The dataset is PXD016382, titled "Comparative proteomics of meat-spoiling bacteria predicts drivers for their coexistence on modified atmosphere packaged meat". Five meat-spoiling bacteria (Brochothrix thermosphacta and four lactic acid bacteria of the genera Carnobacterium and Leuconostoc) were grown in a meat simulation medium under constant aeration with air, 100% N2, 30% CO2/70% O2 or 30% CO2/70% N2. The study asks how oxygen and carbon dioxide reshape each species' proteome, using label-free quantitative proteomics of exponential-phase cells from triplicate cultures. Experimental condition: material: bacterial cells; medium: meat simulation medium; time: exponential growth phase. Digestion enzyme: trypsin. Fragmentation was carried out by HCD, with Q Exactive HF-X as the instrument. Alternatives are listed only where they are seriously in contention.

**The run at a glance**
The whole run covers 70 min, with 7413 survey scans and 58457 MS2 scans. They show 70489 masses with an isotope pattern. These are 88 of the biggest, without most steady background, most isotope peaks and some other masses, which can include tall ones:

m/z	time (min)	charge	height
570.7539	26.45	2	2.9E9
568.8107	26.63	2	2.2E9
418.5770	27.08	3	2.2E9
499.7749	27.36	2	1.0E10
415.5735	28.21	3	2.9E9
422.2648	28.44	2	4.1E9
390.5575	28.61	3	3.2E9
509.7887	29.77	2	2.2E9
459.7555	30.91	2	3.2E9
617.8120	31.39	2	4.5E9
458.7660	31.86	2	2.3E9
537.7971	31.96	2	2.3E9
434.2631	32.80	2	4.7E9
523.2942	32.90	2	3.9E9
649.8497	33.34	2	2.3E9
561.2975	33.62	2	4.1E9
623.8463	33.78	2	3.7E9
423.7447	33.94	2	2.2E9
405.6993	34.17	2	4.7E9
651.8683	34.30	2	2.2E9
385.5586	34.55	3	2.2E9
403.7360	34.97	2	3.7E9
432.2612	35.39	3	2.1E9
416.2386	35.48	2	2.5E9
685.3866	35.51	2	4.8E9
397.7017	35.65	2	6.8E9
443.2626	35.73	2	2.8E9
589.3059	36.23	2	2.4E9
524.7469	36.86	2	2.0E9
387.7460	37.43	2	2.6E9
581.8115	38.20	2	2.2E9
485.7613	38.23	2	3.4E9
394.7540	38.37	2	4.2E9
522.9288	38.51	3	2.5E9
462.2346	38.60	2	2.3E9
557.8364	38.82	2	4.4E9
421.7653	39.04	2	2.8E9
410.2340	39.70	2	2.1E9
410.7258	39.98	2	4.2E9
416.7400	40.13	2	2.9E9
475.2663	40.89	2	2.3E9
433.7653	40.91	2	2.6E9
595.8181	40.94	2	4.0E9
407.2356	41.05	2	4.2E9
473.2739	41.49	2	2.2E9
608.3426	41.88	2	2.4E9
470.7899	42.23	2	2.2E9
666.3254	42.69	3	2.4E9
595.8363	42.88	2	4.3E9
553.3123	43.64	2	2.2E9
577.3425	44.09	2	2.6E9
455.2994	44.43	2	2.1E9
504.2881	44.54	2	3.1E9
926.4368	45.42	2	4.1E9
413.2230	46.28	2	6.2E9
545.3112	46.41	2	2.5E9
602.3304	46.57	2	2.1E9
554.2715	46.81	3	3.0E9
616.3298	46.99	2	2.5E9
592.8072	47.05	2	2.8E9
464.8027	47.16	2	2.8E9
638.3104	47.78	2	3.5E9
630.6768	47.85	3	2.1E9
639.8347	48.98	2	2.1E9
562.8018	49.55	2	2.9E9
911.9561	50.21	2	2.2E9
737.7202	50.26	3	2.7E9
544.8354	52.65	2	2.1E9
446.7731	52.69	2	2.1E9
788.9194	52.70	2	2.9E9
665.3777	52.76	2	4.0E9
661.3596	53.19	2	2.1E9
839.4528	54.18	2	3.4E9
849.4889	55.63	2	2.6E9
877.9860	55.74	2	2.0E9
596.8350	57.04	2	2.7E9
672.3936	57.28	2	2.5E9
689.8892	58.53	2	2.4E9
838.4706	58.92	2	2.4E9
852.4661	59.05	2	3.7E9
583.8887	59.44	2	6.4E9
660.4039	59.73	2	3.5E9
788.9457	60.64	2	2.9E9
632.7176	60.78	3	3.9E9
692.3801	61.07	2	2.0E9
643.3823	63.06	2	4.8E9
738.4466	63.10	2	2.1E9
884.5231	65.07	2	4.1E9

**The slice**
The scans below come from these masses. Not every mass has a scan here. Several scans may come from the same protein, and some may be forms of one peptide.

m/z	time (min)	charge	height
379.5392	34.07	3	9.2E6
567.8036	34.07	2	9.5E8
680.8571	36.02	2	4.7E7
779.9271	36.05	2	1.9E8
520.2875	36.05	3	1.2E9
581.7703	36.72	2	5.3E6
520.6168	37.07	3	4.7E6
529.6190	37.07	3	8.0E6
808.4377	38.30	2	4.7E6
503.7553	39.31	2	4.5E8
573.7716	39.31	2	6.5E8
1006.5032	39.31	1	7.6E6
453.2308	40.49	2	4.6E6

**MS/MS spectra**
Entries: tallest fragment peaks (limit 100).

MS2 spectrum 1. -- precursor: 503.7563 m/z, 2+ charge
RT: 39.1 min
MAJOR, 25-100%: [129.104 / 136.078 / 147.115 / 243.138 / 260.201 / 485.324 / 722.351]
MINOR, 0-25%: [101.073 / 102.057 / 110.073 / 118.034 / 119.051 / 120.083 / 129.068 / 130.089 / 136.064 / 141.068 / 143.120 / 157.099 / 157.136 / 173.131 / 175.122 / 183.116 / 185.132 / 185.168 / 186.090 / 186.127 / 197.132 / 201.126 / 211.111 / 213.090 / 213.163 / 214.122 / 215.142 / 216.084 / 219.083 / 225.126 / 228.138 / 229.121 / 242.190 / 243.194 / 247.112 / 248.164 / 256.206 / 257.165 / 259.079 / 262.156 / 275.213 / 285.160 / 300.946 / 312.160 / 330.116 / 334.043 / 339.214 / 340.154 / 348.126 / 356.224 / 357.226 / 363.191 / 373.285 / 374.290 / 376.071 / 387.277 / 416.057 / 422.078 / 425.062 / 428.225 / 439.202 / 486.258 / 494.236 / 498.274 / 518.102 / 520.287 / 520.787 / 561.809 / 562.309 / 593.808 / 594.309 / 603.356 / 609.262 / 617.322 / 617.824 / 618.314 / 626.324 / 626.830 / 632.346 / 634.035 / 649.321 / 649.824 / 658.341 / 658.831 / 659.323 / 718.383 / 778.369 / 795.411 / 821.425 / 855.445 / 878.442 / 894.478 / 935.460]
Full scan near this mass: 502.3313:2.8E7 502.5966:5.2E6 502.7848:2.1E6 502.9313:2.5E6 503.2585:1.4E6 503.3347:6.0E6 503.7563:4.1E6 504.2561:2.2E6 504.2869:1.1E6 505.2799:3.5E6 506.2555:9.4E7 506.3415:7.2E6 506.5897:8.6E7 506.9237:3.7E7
Rank 1: AGGVLDMDTK
How sure: 99%
Assigned peaks:
a2	101.073
b2	129.068
y1-18	129.104
y1-17	130.089
y1	147.115
b3	186.090
y2	248.164
a4	257.165
b4	285.160
y3	363.191
y4	494.236
y5	609.262
y6	722.351
y7	821.425
y8	878.442
y9	935.460

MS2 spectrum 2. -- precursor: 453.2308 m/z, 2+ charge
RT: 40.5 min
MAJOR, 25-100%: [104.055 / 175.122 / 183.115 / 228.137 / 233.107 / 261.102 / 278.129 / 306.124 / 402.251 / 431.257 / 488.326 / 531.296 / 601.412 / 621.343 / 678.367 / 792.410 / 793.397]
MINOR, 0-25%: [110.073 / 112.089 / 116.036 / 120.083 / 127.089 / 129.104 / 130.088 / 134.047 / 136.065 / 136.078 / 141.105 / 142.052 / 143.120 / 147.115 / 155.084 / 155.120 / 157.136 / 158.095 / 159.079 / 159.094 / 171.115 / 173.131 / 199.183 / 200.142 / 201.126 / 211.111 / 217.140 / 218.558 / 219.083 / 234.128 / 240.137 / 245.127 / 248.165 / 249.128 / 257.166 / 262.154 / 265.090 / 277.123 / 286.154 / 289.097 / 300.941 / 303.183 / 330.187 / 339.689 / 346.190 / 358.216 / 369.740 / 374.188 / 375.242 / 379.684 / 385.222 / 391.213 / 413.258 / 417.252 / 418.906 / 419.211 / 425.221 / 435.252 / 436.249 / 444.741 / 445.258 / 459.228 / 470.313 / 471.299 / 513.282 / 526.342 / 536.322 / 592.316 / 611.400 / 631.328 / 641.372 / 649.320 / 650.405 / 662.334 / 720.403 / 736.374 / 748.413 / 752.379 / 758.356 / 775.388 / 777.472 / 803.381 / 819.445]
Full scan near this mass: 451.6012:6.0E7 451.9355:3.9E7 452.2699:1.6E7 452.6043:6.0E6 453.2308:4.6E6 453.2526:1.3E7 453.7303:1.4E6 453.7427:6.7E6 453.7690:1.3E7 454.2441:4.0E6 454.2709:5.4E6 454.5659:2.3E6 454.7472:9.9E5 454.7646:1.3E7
Rank 1: KAGGVLDMD
How sure: 75%
Assigned peaks:
Imm-M	104.055
y1-18	116.036
y1	134.047
b2-17	183.115
b2	200.142
b3-17	240.137
b3	257.166
y2	265.090
b5	413.258
b6	526.342
b7	641.372

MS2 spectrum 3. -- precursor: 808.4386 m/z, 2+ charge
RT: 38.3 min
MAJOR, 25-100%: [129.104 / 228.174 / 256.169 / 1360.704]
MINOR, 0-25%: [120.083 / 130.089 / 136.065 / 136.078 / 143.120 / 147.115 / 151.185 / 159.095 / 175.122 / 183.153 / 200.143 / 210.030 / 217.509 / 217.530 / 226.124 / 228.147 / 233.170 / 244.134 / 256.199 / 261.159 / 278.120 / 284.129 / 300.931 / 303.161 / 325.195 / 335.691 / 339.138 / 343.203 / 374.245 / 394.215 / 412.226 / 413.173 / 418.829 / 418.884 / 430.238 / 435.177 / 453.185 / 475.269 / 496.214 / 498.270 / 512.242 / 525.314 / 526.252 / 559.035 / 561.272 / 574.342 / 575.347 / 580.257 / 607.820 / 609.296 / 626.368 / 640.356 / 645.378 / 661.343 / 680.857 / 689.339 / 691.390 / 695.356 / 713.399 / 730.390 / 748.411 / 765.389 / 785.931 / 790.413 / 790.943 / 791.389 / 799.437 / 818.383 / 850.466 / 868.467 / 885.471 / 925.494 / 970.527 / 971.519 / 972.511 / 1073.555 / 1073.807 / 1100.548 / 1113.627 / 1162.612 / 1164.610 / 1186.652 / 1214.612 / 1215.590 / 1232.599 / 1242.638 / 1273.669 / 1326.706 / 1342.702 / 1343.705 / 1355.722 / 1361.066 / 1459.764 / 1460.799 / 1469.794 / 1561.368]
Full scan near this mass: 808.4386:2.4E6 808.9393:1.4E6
Rank 1: [Carbamidomethyl]-VVSSITSHGPGYLNK
How sure: 70%
Assigned peaks:
a1	129.104
y1-17	130.089
Imm-Y	136.078
y1	147.115
a2	228.174
y2-17	244.134
b2	256.169
y2	261.159
b3-18	325.195
b3	343.203
y3	374.245
b4-18	412.226
b4	430.238
b5-18	525.314
y13^2+	680.857
y6	691.390
b7-18	713.399
y14^2+	730.390
y7	748.411
prec-18^2+	799.437
b8	868.467
y8	885.471
b9	925.494
y9	972.511
y10	1073.555
y11	1186.652
b12	1242.638
y12	1273.669
y13-18	1342.702
y13-18 13C	1343.705
b13	1355.722
y13	1360.704
y14	1459.764

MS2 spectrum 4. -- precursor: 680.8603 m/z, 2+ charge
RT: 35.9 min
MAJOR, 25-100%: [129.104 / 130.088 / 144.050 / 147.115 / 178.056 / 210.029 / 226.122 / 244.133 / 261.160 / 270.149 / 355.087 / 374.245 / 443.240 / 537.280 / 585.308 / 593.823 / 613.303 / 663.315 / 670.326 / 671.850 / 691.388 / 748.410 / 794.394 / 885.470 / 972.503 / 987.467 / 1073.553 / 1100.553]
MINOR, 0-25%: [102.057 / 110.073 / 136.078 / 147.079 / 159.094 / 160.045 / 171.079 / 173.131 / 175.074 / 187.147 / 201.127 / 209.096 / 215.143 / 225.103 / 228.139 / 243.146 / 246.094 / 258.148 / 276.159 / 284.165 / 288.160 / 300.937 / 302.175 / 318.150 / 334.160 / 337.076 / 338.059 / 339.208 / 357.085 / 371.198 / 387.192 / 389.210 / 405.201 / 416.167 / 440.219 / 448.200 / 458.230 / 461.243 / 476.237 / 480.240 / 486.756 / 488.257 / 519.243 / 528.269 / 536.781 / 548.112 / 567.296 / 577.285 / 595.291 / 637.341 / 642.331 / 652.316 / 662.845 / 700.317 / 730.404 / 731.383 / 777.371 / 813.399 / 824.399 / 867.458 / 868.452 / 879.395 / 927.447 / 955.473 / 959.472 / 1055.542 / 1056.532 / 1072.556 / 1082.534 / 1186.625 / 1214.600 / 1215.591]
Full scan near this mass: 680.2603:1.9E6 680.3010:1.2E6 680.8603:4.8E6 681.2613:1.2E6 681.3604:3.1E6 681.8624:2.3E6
Rank 1: SSITSHGPGYLNK
How sure: 99%
Assigned peaks:
Imm-H	110.073
y1-18	129.104
y1-17	130.088
Imm-Y	136.078
a2	147.079
y1	147.115
int(SI-28)	173.131
b2	175.074
int(IT-28)	187.147
int(SI)	201.127
int(IT)	215.143
int(SH)	225.103
int(LN)	228.139
y2-17	244.133
y2	261.160
b3-18	270.149
int(SIT-18)	284.165
b3	288.160
int(SIT)	302.175
int(PGY)	318.150
b4-18	371.198
y3	374.245
b4	389.210
y8^2+	443.240
b5-18	458.230
b5	476.237
y9^2+	486.756
y10^2+	537.280
y11-17^2+	585.308
y11^2+	593.823
b6-18	595.291
b6	613.303
y12^2+	637.341
a7	642.331
b7-18	652.316
b7	670.326
prec-18^2+	671.850
y6	691.388
y7-17	731.383
y7	748.410
b9	824.399
y8-17	868.452
y8	885.470
y9-17	955.473
a10	959.472
y9	972.503
b10	987.467
y10-18	1055.542
y10-17	1056.532
a11	1072.556
y10	1073.553
b11-18	1082.534
b11	1100.553
b12	1214.600

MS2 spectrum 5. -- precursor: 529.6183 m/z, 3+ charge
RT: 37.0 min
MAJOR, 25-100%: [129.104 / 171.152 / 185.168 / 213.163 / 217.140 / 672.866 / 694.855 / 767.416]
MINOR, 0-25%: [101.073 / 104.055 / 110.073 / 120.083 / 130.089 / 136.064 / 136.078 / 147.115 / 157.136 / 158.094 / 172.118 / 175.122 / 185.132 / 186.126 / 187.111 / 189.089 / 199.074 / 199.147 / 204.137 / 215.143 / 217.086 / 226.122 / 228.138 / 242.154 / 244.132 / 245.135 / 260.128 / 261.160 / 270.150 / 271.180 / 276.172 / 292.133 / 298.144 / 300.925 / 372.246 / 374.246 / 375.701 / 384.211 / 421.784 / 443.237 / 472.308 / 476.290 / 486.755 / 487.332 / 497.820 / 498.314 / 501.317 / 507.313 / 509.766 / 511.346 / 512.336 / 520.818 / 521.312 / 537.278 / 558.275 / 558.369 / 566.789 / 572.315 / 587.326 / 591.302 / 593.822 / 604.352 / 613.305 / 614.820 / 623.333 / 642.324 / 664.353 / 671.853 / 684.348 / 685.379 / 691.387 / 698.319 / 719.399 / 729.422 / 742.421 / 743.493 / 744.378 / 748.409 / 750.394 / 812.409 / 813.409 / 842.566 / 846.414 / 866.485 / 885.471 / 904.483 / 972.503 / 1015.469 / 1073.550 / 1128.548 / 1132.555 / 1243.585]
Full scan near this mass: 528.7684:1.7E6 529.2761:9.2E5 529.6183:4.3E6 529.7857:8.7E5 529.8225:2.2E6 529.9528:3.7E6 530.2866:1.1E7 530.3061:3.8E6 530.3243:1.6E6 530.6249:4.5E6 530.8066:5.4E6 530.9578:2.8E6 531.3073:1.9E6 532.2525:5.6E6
Rank 1: VVS[Formyl]SITSHGPGYLNK
How sure: 45%
Other candidates: VVSS[Formyl]ITSHGPGYLNK (45%)
Assigned peaks for the first candidate:
Imm-H	110.073
y1-18	129.104
y1-17	130.089
Imm-Y	136.078
y1	147.115
a2	171.152
b2	199.147
y2-17	244.132
y2	261.160
y3	374.246
y8^2+	443.237
y9^2+	486.755
y10^2+	537.278
y11^2+	593.822
y6	691.387
y13^2+	694.855
y7	748.409
y8	885.471
y9	972.503
y10	1073.550

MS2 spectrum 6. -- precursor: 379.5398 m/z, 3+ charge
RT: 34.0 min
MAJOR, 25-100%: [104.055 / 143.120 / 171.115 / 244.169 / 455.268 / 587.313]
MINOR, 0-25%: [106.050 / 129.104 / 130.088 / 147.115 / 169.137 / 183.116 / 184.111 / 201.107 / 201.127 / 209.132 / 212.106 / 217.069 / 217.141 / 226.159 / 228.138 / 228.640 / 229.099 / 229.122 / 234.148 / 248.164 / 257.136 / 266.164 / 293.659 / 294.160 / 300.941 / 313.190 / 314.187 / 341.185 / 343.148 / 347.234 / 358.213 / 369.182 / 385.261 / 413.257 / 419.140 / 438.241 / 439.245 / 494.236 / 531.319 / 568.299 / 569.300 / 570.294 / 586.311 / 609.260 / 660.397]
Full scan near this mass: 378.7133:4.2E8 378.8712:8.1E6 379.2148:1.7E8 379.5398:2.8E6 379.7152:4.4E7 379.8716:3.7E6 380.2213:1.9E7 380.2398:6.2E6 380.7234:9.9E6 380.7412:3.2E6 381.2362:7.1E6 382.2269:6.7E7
Rank 1: KAGGVLDMDTK with an M+2 precursor
How sure: 80%
Assigned peaks:
Imm-M	104.055
y1-18	129.104
y1-17	130.088
y1	147.115
b2-17	183.116
y2	248.164
b4	314.187
a5	385.261
b5	413.257
y4	494.236
y5	609.260

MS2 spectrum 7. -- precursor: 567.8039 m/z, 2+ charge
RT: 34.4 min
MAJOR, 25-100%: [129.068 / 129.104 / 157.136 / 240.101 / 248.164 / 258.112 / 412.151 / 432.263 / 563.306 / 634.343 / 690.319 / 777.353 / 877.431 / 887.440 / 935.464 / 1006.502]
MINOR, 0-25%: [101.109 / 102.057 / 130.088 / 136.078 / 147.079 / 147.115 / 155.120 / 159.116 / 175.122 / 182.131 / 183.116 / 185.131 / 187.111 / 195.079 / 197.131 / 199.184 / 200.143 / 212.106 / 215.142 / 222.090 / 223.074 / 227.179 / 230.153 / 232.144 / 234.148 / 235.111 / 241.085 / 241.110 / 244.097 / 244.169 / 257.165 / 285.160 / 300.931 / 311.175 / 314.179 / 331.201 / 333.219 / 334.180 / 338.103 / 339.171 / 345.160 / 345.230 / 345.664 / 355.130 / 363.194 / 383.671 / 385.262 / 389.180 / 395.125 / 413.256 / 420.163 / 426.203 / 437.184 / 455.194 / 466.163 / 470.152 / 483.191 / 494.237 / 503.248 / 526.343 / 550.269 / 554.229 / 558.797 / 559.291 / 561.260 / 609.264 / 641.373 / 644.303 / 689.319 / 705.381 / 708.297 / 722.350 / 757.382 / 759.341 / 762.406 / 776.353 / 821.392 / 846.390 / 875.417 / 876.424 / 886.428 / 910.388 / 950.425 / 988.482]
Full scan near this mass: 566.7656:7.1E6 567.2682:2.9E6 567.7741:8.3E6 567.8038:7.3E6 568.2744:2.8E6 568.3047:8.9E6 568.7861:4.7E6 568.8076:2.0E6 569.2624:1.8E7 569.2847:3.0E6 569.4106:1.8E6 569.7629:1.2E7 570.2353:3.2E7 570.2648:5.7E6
Compared with scan 1, the neutral mass is about 128.10 Da heavier. Shared peaks include scan 1's y1, y2, y3, y4, y5, y6 and y9. Moved by the same mass: scan 1's b2 to 257.165 (b3 here), b4 to 413.256 (b5 here).
Rank 1: KAGGVLDMDTK
How sure: 99%
Assigned peaks:
a1	101.109
y1-18	129.104
y1-17	130.088
y1	147.115
b2-18	182.131
b2-17	183.116
b2	200.143
y2-18	230.153
y2	248.164
b3	257.165
int(AGGV)	285.160
y3	363.194
a5	385.262
b5	413.256
y4	494.237
b6	526.343
prec-18^2+	558.797
prec-17^2+	559.291
y5	609.264
b7	641.373
y6	722.350
b9	887.440
y9	935.464
b10	988.482
y10	1006.502

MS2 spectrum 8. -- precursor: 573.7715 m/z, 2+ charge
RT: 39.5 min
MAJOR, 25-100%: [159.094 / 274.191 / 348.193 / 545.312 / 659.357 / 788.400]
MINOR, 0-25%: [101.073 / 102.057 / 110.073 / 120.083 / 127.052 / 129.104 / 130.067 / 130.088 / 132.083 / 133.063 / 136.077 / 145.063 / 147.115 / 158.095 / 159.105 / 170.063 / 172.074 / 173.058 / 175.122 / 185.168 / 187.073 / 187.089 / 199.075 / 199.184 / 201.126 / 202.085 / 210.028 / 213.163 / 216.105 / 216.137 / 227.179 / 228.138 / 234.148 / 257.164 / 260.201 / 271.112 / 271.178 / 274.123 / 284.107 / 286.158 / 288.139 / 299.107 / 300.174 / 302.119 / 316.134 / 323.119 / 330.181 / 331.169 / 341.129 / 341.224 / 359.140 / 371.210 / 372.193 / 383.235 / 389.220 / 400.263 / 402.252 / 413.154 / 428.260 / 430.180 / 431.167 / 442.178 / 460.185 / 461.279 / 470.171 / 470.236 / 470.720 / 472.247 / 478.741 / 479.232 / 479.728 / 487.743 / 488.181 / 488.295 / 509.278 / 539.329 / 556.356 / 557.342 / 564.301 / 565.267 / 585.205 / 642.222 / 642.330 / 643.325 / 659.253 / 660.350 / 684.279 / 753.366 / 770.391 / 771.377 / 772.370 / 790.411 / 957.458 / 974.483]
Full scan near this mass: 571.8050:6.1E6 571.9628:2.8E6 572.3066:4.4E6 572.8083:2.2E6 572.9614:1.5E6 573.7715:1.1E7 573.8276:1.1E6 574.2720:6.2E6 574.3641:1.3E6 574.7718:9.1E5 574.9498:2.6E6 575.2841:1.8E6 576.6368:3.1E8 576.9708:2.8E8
Rank 1: GDWENGVDVR
How sure: 99%
Assigned peaks:
Imm-E	102.057
a2	145.063
y1-17	158.095
Imm-W	159.094
int(NG)	172.074
b2	173.058
y1	175.122
y2-17	257.164
int(DW-28)	274.123
y2	274.191
int(WE-28)	288.139
int(DW)	302.119
int(WE)	316.134
y6^2+	330.181
b3-18	341.129
b3	359.140
y3-18	371.210
y3-17	372.193
y3	389.220
int(WEN)	430.180
b4-18	470.171
y8-18^2+	478.741
y8-17^2+	479.232
y8^2+	487.743
b4	488.181
y5	545.312
b5-17	585.205
b6-17	642.222
y6-17	642.330
b6	659.253
y6	659.357
y7-18	770.391
y7-17	771.377
y7	788.400
y8-17	957.458
y8	974.483

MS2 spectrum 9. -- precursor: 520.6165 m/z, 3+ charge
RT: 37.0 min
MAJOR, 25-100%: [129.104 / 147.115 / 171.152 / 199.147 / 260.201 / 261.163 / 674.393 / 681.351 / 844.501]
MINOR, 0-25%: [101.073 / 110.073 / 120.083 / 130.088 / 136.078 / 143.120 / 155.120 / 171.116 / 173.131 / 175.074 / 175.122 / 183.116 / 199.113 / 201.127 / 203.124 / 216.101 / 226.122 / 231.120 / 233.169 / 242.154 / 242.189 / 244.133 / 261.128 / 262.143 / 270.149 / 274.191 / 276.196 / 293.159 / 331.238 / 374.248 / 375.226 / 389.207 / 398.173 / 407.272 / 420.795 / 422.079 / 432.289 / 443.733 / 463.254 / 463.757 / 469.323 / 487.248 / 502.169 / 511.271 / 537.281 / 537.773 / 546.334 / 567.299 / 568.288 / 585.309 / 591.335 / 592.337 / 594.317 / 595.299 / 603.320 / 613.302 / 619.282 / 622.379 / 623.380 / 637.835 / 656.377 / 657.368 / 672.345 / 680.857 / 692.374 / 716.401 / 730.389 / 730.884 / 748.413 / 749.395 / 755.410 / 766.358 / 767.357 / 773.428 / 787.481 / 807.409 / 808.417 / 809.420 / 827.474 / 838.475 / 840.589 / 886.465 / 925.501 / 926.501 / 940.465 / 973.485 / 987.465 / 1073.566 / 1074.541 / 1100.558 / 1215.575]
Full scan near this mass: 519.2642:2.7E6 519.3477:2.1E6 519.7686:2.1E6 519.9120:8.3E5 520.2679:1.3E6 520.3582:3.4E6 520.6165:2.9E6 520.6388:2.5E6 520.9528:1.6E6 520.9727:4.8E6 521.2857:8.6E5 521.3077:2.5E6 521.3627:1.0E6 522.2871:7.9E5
Rank 1: VVSSITSHGPGYLN[Deamidated]K
How sure: 95%
Assigned peaks:
Imm-H	110.073
y1-18	129.104
y1-17	130.088
Imm-Y	136.078
y1	147.115
a2	171.152
b2	199.147
y2-18	244.133
y2	262.143
y3	375.226
int(SSIT)	389.207
y8^2+	443.733
y9^2+	487.248
y10^2+	537.773
y11-18^2+	585.309
y11^2+	594.317
y12^2+	637.835
b7-18	656.377
y13-18^2+	672.345
b7	674.393
y13^2+	681.351
y6	692.374
y14^2+	730.884
y7	749.395
y8	886.465
y9	973.485
y10	1074.541

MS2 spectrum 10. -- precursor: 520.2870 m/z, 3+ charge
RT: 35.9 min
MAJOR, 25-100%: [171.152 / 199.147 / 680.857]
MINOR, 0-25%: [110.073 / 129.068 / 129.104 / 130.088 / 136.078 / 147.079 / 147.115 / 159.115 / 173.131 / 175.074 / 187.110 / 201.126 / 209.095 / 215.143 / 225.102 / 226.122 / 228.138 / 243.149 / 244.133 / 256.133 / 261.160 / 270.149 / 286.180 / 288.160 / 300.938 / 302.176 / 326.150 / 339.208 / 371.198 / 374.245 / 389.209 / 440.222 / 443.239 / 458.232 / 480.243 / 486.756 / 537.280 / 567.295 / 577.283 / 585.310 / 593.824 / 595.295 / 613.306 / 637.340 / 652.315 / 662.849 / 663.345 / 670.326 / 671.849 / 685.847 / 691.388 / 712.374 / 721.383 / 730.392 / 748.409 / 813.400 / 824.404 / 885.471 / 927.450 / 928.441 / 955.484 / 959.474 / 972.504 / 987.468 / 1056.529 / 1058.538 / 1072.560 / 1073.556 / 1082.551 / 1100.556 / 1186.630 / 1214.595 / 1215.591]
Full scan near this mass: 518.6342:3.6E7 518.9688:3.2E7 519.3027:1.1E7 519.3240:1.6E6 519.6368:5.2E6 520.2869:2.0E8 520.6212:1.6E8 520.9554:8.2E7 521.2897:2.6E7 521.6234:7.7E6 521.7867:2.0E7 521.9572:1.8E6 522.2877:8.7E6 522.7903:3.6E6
Relative to scan 9, this peptide measures about 0.99 Da lighter. Recurring here: that scan's b2 and y1. Shifted by that mass: scan 9's y2 to 261.160, y3 to 374.245, y6 to 691.388, y7 to 748.409, y8 to 885.471.
Rank 1: VVSSITSHGPGYLNK
How sure: 99%
Assigned peaks:
Imm-H	110.073
y1-18	129.104
y1-17	130.088
Imm-Y	136.078
int(SS-28)	147.079
y1	147.115
int(VS-28)	159.115
a2	171.152
int(SI-28)	173.131
int(SS)	175.074
int(VS)	187.110
b2	199.147
int(SI)	201.126
int(IT)	215.143
int(SH)	225.102
int(LN)	228.138
y2-18	243.149
y2-17	244.133
y2	261.160
int(SSI-18)	270.149
b3	286.180
int(SSI)	288.160
int(SIT)	302.176
int(TSH)	326.150
y3	374.245
int(SSIT)	389.209
y8^2+	443.239
y9^2+	486.756
y10^2+	537.280
y11-17^2+	585.310
y11^2+	593.824
y12^2+	637.340
y13-18^2+	671.849
y13^2+	680.857
y6	691.388
y14-18^2+	721.383
y14^2+	730.392
y7	748.409
y8	885.471
y9-17	955.484
y9	972.504
y10-17	1056.529
y10	1073.556
y11	1186.630

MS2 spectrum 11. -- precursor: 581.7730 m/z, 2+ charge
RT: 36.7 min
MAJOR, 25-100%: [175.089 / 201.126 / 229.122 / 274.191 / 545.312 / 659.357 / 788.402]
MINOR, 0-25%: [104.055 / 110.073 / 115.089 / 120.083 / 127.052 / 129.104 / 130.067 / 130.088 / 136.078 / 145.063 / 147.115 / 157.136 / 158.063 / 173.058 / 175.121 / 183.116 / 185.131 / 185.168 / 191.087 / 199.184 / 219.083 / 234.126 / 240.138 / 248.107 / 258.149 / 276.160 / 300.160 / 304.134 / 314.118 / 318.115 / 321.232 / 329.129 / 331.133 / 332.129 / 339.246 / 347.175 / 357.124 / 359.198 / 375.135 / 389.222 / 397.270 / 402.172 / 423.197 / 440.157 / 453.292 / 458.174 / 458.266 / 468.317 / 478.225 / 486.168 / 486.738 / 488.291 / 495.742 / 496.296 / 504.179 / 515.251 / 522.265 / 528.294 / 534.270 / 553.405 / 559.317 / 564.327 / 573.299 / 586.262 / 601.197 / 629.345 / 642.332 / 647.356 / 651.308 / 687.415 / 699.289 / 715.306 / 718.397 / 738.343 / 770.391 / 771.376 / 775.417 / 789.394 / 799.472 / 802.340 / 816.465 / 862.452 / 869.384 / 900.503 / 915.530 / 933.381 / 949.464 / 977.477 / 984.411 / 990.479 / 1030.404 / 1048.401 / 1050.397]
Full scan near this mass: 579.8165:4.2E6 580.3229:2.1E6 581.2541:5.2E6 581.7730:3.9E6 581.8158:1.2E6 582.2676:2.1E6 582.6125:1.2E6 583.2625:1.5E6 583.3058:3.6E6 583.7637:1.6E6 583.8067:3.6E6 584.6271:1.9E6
Compared with scan 8, the neutral mass is about 16.00 Da heavier. Shared peaks include that scan's b2, y1, y2, y3, y5, y6 and y7. Moved by the same mass, divided by the ion's charge: that scan's b3 to 375.135, b4 to 504.179, y8 to 990.479, y8^2+ to 495.742.
Rank 1: GDW[Oxidation]ENGVDVR
How sure: 90%
Assigned peaks:
a2	145.063
b2	173.058
y1	175.121
y2	274.191
b3-18	357.124
b3	375.135
y3	389.222
b4-18	486.168
y8-18^2+	486.738
y4	488.291
y8^2+	495.742
b4	504.179
y5	545.312
b5-17	601.197
y6-17	642.332
y6	659.357
y7-18	770.391
y7-17	771.376
y7	788.402
y8	990.479

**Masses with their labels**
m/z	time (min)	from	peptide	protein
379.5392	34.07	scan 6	KAGGVLDMDTK with an M+2 precursor (uncertain)	pflB, if the peptide is right
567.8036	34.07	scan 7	KAGGVLDMDTK	pflB
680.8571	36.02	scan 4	SSITSHGPGYLNK	pflB
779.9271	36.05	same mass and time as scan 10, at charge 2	VVSSITSHGPGYLNK	pflB
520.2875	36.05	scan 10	VVSSITSHGPGYLNK	pflB
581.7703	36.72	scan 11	GDW[Oxidation]ENGVDVR	pflB
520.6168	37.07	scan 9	VVSSITSHGPGYLN[Deamidated]K	pflB
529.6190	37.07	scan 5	VVS[Formyl]SITSHGPGYLNK (site uncertain)	pflB
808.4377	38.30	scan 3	[Carbamidomethyl]-VVSSITSHGPGYLNK (uncertain)	pflB, if the peptide is right
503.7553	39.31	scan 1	AGGVLDMDTK	pflB
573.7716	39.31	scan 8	GDWENGVDVR	pflB
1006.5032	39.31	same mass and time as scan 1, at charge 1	AGGVLDMDTK	pflB
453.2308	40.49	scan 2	KAGGVLDMD (uncertain)	pflB, if the peptide is right

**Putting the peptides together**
- Scans 1, 4, 5, 7, 8, 9, 10 and 11: 5 peptides of Formate acetyltransferase (pflB, A0A2X0QM41). These scans cover residues 23-32 and 72-97 of its 755 residues. Scans 2, 3 and 6 may belong here too.